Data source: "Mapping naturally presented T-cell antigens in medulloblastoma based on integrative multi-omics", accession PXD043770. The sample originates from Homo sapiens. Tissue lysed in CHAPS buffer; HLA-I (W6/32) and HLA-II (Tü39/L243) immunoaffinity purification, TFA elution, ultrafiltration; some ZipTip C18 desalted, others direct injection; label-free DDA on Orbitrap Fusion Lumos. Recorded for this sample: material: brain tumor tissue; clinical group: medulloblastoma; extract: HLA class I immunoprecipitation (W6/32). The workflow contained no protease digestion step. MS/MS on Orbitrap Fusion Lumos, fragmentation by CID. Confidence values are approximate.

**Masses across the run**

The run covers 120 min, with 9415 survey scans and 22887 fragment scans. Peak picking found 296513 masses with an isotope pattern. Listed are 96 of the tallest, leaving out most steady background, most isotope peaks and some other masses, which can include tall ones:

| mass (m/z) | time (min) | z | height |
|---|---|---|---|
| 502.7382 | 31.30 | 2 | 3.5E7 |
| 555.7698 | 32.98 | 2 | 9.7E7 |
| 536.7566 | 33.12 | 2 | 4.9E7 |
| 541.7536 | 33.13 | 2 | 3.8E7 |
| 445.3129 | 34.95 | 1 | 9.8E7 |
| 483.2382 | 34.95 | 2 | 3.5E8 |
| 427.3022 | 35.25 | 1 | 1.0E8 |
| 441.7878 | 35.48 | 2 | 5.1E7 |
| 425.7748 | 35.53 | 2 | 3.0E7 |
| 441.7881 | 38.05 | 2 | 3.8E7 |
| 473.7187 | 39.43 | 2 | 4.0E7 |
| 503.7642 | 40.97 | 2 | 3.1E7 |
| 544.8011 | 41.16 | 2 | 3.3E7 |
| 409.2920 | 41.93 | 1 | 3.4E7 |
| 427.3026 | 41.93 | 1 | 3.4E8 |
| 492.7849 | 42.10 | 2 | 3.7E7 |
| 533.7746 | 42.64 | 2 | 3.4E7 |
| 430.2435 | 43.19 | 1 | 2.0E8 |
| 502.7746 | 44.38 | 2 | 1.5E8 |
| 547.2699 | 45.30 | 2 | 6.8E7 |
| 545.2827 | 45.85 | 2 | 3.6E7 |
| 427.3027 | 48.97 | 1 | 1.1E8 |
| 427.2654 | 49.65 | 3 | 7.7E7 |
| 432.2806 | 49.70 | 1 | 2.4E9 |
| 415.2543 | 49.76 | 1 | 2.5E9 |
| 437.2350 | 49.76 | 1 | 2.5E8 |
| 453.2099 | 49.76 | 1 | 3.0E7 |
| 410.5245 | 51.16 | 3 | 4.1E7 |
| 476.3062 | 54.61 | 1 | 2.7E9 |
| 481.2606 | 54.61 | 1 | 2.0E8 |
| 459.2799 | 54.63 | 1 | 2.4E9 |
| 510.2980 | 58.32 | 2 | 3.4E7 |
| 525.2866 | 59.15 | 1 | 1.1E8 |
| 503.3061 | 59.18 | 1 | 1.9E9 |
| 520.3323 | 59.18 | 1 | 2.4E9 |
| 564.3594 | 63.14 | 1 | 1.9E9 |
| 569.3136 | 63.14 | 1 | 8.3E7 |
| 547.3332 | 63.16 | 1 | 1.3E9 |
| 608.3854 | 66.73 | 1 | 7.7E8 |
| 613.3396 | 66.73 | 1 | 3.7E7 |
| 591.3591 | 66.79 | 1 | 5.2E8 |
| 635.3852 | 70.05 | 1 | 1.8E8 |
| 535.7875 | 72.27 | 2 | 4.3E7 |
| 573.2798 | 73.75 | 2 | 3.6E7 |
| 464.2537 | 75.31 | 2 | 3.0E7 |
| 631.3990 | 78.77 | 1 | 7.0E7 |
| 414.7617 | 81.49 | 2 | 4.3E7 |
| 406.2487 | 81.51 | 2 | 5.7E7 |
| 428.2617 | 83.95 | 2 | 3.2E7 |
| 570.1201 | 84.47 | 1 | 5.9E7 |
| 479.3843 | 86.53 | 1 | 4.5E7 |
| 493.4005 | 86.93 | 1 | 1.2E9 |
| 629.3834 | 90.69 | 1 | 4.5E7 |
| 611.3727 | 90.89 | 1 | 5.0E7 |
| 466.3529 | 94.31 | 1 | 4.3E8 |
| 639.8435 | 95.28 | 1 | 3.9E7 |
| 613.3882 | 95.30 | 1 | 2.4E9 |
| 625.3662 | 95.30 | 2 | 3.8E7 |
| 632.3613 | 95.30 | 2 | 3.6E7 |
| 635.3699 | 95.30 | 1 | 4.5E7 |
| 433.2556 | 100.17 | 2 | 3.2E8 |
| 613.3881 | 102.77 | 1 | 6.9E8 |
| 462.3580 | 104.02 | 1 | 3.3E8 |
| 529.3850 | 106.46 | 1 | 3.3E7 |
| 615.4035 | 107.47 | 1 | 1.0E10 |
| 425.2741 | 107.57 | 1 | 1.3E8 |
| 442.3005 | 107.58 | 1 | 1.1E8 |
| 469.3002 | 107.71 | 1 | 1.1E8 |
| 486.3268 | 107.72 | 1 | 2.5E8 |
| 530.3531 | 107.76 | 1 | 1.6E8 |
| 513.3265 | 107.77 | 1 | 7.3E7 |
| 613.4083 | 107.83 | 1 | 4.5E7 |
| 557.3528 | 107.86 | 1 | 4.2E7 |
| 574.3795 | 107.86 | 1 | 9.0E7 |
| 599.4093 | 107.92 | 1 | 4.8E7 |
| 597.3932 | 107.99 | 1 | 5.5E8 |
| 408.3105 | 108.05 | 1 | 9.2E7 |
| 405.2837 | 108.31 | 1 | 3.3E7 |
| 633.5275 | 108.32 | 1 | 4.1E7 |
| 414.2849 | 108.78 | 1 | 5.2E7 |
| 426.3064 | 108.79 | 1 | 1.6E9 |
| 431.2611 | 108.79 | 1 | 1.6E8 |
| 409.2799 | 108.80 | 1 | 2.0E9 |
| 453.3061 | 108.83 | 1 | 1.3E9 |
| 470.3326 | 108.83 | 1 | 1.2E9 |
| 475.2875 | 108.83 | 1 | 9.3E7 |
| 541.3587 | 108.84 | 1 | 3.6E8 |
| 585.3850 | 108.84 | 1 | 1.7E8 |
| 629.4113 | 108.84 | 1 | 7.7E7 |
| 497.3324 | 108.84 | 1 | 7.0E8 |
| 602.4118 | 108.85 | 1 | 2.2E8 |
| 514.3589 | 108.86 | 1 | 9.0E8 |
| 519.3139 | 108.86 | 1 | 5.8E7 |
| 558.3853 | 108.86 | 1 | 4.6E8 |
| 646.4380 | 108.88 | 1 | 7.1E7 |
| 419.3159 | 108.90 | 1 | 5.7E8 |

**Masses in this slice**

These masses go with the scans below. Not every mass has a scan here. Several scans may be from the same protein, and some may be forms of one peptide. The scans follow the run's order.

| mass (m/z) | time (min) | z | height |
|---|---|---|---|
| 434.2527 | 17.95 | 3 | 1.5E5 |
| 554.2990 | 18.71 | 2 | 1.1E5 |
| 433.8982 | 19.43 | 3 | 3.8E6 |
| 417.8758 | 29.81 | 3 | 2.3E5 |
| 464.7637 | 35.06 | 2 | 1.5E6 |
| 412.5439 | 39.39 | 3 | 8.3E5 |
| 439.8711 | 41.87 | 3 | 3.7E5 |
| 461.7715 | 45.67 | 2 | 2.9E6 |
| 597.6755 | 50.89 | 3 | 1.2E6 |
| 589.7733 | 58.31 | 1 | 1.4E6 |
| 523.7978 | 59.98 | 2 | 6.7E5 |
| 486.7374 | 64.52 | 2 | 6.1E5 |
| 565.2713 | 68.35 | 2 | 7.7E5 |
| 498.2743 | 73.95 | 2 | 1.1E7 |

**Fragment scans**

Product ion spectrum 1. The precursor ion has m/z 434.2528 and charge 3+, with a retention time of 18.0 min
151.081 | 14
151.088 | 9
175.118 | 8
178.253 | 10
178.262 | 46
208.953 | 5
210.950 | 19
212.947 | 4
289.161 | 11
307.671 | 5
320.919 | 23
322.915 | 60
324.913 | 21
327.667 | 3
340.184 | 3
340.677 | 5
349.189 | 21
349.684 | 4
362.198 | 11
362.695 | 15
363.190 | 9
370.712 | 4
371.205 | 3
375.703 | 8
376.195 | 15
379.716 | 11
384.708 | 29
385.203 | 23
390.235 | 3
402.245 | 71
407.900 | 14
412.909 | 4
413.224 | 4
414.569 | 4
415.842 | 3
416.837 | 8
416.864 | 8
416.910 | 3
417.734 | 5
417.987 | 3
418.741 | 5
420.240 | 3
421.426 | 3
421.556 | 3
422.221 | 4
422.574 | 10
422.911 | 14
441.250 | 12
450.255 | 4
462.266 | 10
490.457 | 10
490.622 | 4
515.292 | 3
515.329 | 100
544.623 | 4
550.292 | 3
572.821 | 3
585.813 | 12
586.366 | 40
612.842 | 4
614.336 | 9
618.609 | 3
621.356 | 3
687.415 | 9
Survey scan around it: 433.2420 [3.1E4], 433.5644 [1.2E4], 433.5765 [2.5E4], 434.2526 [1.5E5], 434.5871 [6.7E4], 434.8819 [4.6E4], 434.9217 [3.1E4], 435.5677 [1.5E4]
Identified fragments: 175.118: y1; 289.161: y2; 402.245: y3; 515.329: y4; 586.366: y5; 687.415: y6; 572.821: y11^2+; 614.336: b6; 307.671: b6^2+; 450.255: b9^2+; 349.189: b7-H2O^2+; 349.684: b7-NH3^2+; 384.708: b8-H2O^2+; 385.203: b8-NH3^2+; 441.250: b9-H2O^2+
Putative peptide: RTKGGNTAILNR (prob. 0.99)

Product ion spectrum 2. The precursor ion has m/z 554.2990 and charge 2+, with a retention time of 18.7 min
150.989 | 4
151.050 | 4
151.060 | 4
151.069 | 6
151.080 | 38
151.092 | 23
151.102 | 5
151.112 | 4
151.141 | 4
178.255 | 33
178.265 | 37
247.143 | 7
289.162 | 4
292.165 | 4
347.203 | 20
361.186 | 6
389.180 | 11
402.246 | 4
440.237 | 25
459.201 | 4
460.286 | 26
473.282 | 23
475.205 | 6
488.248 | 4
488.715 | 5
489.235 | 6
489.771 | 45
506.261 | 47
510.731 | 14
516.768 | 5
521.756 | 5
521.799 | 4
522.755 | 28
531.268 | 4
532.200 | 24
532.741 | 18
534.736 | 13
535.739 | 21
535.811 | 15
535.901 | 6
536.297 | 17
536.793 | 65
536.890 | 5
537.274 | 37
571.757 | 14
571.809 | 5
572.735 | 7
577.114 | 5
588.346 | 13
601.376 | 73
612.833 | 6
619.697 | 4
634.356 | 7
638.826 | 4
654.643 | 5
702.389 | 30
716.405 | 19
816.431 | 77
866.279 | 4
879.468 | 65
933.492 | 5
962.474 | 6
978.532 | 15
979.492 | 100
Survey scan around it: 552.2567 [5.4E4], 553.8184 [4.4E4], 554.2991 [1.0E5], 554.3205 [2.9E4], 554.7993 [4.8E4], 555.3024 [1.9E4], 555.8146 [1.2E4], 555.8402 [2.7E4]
Identified fragments: 347.203: y3; 460.286: y4; 588.346: y5; 702.389: y6; 816.431: y7; 979.492: y8; 292.165: b2; 962.474: y8-NH3; 389.180: b3-NH3
Putative peptide: KYNNQLATR (prob. 0.99)
Likely co-fragmented peptide: KVYDKAINR (2+), giving 289.162: y2; 402.246: y3; 473.282: y4; 506.261: b4; 601.376: y5; 634.356: b5; 716.405: y6; 879.468: y7; 978.532: y8

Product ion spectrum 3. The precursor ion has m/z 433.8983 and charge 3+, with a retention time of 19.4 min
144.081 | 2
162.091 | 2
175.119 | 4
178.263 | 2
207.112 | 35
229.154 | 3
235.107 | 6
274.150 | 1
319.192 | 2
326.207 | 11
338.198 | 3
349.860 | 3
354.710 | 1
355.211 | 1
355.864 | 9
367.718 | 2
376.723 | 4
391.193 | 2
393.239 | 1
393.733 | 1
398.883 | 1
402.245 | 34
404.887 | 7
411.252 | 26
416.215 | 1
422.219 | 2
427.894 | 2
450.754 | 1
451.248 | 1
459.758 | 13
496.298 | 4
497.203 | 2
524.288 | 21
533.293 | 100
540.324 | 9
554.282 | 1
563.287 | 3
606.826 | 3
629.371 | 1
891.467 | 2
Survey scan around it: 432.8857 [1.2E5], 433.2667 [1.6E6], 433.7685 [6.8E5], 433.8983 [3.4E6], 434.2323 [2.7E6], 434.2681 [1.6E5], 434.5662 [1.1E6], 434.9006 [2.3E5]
Identified fragments: 175.119: y1; 391.193: y3; 274.150: y4^2+; 338.198: y5^2+; 402.245: y6^2+; 459.758: y7^2+; 533.293: y8^2+; 355.864: y8^3+; 606.826: y9^2+; 404.887: y9^3+; 235.107: b2; 497.203: b4; 563.287: b9^2+; 393.239: y6-H2O^2+; 393.733: y6-NH3^2+; 450.754: y7-H2O^2+; 451.248: y7-NH3^2+; 524.288: y8-H2O^2+; 554.282: b9-H2O^2+; 207.112: a2; 427.894: prec-H2O^3+
Putative peptide: SFFDKKRSER (prob. 0.99)

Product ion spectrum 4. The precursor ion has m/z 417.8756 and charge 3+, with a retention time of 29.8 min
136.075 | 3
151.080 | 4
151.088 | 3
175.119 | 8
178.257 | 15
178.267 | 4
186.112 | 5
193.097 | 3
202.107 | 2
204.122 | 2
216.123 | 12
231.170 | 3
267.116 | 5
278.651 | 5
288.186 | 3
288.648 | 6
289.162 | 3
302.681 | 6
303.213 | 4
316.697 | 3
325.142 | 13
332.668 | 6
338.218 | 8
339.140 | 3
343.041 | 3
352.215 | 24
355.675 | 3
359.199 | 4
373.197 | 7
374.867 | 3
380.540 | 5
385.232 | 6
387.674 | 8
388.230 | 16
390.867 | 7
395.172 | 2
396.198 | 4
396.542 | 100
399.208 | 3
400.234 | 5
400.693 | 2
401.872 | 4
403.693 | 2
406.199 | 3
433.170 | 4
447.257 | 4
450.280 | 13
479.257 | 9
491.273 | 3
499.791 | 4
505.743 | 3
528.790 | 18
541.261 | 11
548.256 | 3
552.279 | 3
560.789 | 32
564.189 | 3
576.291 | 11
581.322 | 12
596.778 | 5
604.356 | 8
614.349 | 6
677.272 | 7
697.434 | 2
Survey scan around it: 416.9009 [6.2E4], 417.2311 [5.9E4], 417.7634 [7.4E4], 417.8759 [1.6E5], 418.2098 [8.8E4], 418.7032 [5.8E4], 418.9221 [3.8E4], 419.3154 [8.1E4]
Identified fragments: 175.119: y1; 303.213: y2; 450.280: y3; 479.257: y7^2+; 560.789: y8^2+; 447.257: y7-CH4SO^2+; 528.790: y8-CH4SO^2+; 552.279: y8-NH3^2+; 267.116: a2; 396.542: prec-CH4SO^3+; 136.075: imm Y
Putative peptide: MYRM[+15.9949]GFFKR (prob. 0.99)

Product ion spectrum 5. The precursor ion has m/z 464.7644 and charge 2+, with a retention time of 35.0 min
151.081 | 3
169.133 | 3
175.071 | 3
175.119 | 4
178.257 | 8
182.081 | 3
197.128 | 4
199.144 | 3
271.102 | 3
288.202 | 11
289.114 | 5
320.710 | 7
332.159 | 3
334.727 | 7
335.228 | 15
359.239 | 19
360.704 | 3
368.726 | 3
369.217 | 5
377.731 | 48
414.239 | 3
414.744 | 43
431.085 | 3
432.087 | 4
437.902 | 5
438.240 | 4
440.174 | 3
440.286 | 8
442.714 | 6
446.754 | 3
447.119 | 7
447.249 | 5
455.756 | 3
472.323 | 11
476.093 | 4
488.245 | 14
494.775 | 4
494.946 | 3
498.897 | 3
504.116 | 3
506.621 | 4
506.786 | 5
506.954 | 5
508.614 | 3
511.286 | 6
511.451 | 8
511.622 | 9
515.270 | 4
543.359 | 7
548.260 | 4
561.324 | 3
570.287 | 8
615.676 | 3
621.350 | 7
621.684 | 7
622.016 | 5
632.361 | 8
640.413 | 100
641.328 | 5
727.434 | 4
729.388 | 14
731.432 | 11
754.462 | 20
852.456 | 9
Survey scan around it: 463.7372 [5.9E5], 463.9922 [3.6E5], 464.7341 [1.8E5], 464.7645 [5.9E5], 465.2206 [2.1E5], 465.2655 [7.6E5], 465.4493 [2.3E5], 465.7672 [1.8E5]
Identified fragments: 175.119: y1; 288.202: y2; 359.239: y3; 472.323: y4; 543.359: y5; 640.413: y6; 320.710: y6^2+; 754.462: y7; 377.731: y7^2+; 175.071: b2; 289.114: b3; 570.287: b6; 641.328: b7; 369.217: y7-NH3^2+; 271.102: b3-H2O; 440.174: b5-NH3; 455.756: prec-H2O^2+
Putative peptide: SSNPALALR (prob. 0.99)

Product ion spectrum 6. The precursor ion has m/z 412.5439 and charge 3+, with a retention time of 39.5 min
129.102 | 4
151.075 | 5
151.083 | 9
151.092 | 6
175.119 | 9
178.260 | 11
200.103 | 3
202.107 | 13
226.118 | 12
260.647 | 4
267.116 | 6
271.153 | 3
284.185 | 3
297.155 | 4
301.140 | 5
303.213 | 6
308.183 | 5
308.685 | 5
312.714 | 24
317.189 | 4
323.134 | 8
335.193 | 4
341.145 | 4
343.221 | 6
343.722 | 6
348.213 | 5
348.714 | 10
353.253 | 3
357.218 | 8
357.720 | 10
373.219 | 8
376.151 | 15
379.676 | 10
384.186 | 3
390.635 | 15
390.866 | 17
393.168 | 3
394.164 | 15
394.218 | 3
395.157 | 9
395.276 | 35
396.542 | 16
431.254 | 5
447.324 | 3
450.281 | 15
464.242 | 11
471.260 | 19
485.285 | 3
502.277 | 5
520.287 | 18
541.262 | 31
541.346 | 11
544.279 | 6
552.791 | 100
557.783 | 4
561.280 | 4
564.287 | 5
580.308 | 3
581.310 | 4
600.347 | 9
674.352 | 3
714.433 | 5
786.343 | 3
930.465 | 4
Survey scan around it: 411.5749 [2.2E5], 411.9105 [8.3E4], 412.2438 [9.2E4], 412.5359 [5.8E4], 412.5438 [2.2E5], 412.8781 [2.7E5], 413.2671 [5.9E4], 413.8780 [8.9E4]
Compared with scan 4, the neutral mass is about 16.00 Da lighter. Shared peaks include scan 4's y1, y2 and y3. Shifted by that mass, divided by the ion's charge: scan 4's y7^2+ to 471.260, y8^2+ to 552.791.
Identified fragments: 175.119: y1; 303.213: y2; 450.281: y3; 471.260: y7^2+; 552.791: y8^2+; 786.343: b6; 544.279: y8-NH3^2+; 267.116: a2
Putative peptide: MYRMGFFKR (prob. 0.99)

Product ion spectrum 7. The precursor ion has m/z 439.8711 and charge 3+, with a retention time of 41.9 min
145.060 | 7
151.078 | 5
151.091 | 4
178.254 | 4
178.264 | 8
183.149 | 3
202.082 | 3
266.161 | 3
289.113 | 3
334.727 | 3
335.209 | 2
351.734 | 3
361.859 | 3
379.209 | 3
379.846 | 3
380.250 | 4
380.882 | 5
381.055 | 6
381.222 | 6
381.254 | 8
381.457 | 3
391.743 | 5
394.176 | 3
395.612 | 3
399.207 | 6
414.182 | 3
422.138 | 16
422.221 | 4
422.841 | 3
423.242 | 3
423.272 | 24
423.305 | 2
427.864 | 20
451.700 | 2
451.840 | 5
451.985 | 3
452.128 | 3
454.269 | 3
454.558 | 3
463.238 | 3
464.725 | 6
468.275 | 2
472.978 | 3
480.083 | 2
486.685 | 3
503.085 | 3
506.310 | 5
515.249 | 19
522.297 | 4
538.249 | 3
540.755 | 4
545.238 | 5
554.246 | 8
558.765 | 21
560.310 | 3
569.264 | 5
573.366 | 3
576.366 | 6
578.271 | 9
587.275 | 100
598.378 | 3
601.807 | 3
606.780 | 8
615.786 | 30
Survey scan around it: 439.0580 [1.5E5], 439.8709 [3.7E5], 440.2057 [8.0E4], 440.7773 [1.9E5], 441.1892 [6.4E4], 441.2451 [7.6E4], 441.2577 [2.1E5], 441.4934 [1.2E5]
Identified fragments: 379.209: y3; 399.207: y6^2+; 464.725: y7^2+; 515.249: y8^2+; 558.765: y9^2+; 587.275: y10^2+; 615.786: y11^2+; 145.060: b2; 202.082: b3; 289.113: b4; 578.271: y10-H2O^2+; 606.780: y11-H2O^2+
Putative peptide: SGGSTMFRDFGR (prob. 0.99)

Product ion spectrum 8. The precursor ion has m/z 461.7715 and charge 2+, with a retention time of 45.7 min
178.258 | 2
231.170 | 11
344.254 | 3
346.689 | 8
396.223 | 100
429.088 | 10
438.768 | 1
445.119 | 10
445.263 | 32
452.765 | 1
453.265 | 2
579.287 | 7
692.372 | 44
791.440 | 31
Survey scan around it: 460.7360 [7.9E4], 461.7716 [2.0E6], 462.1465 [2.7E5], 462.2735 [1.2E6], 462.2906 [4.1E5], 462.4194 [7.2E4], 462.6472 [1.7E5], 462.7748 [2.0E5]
Identified fragments: 231.170: y2; 344.254: y3; 579.287: b6; 692.372: b7; 346.689: b7^2+; 791.440: b8; 396.223: b8^2+; 452.765: prec-H2O^2+
Putative peptide: HPTSGVIVL (prob. 0.90)

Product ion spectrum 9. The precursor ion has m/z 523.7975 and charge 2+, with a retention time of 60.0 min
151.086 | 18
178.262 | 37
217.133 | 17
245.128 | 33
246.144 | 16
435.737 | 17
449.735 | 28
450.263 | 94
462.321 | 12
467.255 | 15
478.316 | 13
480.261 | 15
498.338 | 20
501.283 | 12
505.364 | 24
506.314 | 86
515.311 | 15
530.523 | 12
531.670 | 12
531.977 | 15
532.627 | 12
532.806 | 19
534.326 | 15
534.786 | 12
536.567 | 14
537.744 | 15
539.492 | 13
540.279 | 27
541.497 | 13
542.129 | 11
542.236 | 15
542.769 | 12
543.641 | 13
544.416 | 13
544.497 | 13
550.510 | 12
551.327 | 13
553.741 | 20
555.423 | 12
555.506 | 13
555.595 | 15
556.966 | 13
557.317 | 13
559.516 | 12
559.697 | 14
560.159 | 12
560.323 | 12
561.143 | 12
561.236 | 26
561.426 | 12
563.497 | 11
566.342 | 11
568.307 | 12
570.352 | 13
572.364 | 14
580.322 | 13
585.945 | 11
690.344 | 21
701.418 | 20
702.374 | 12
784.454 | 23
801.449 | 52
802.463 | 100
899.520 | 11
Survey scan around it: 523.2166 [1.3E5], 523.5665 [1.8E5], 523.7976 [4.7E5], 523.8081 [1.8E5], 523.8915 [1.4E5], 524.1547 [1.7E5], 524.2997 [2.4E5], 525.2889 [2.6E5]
Identified fragments: 246.144: y2; 701.418: y6; 802.463: y7; 899.520: y8; 450.263: y8^2+; 245.128: b2; 702.374: b6; 801.449: b7; 784.454: y7-H2O; 449.735: b8-NH3^2+; 217.133: a2
Putative peptide: FPTDKIVNL (prob. 0.99)

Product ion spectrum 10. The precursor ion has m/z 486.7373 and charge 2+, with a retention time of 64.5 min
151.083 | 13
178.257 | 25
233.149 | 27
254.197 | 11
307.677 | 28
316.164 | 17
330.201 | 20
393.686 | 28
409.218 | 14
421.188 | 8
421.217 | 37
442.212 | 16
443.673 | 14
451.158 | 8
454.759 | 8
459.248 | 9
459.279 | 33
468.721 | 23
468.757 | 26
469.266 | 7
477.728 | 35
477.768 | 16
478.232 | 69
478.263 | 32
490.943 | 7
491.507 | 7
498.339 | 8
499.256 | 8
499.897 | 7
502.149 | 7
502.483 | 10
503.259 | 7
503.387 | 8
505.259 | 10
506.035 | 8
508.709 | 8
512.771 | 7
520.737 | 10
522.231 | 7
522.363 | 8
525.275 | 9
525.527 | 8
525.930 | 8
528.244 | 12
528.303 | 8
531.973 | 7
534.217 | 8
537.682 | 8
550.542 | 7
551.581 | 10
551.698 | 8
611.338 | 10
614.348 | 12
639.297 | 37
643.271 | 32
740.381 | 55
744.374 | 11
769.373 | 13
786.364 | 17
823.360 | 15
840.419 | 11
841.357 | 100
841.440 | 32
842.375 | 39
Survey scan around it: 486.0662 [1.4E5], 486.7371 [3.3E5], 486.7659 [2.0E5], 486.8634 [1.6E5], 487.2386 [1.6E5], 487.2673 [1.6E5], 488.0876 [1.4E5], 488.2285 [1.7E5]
Identified fragments: 233.149: y2; 330.201: y3; 316.164: b3; 528.244: b5; 643.271: b6; 639.297: y6-H2O; 786.364: y7-H2O; 823.360: b8-H2O; 477.728: prec-H2O^2+
Putative peptide: APFPDDPTL (prob. 0.99)

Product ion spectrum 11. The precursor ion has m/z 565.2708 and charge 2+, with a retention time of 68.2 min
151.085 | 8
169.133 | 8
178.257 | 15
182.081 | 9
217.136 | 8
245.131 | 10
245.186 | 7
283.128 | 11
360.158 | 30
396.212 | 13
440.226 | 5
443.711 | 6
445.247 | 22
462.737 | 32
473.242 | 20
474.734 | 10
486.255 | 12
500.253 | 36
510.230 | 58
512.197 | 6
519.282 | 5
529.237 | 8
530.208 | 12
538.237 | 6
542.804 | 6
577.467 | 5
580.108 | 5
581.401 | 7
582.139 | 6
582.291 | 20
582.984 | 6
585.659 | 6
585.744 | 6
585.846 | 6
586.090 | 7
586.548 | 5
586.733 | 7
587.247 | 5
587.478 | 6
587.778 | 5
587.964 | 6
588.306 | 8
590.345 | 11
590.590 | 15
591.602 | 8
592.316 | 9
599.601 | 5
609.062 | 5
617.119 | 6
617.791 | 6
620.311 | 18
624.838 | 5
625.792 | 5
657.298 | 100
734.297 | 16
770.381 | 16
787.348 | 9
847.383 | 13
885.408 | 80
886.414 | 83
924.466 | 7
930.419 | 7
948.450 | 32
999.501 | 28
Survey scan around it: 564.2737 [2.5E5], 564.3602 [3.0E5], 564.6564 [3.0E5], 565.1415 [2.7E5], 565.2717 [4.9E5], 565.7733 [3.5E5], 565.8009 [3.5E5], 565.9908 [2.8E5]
Identified fragments: 182.081: y1; 510.230: y4; 657.298: y5; 770.381: y6; 885.408: y7; 245.131: b2; 360.158: b3; 473.242: b4; 620.311: b5; 948.450: b8; 474.734: b8^2+; 217.136: a2; 445.247: a4; 592.316: a5; 886.414: y7 13C
Putative peptide: LMDIFGDRY (prob. 0.99)
Likely co-fragmented peptide: ETESTWLTY (2+), giving 283.128: y2; 396.212: y3; 582.291: y4; 734.297: b6; 847.383: b7

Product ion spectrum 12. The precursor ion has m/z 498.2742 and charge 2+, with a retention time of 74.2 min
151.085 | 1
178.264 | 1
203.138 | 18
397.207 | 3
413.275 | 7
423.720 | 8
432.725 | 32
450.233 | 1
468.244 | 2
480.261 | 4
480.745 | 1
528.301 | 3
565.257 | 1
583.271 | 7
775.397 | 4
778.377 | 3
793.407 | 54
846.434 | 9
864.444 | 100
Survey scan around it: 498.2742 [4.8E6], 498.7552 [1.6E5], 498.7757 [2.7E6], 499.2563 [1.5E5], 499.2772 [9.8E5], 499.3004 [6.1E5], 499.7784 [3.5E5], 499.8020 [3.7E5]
Identified fragments: 203.138: y2; 413.275: y4; 528.301: y5; 468.244: b4; 583.271: b5; 793.407: b7; 864.444: b8; 450.233: b4-H2O; 565.257: b5-H2O; 775.397: b7-H2O; 846.434: b8-H2O; 397.207: DPLA internal
Putative peptide: EPLQDPLAL (prob. 0.99)

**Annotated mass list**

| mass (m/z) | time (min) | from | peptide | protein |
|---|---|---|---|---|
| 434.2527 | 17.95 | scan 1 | RTKGGNTAILNR | FAT1 |
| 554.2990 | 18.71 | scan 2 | KYNNQLATR | ITGAV |
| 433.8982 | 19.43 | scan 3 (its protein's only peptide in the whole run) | SFFDKKRSER | POLK (rests on one peptide) |
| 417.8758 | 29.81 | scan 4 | MYRM[+15.9949]GFFKR | ITGAV |
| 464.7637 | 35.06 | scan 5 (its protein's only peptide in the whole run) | SSNPALALR | SZT2 (rests on one peptide) |
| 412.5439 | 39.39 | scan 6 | MYRMGFFKR | ITGAV |
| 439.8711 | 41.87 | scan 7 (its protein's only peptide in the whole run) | SGGSTMFRDFGR | ACTR3 (or a close relative) (rests on one peptide) |
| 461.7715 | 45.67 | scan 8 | HPTSGVIVL | FAT1 |
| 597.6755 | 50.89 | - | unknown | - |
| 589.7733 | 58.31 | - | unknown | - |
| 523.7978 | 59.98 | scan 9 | FPTDKIVNL | NFE2 |
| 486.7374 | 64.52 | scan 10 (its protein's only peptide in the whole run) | APFPDDPTL | ASTN1 (rests on one peptide) |
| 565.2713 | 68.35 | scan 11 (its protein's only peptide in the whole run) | LMDIFGDRY | GIMAP4 (rests on one peptide) |
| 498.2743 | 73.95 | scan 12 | EPLQDPLAL | NFE2 |

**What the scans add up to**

- Scans 1 and 8: 2 peptides of Protocadherin Fat 1 (FAT1, Q14517). These scans cover residues 99-110 and 198-206 of its 4588 residues.
- Scans 2, 4 and 6: 2 peptides of Integrin alpha-V (ITGAV, P06756). These scans cover residues 233-241 and 1015-1023 of its 1048 residues.
- Scans 9 and 12: 2 peptides of Transcription factor NF-E2 45 kDa subunit (NFE2, Q16621). These scans cover residues 118-126 and 237-245 of its 373 residues.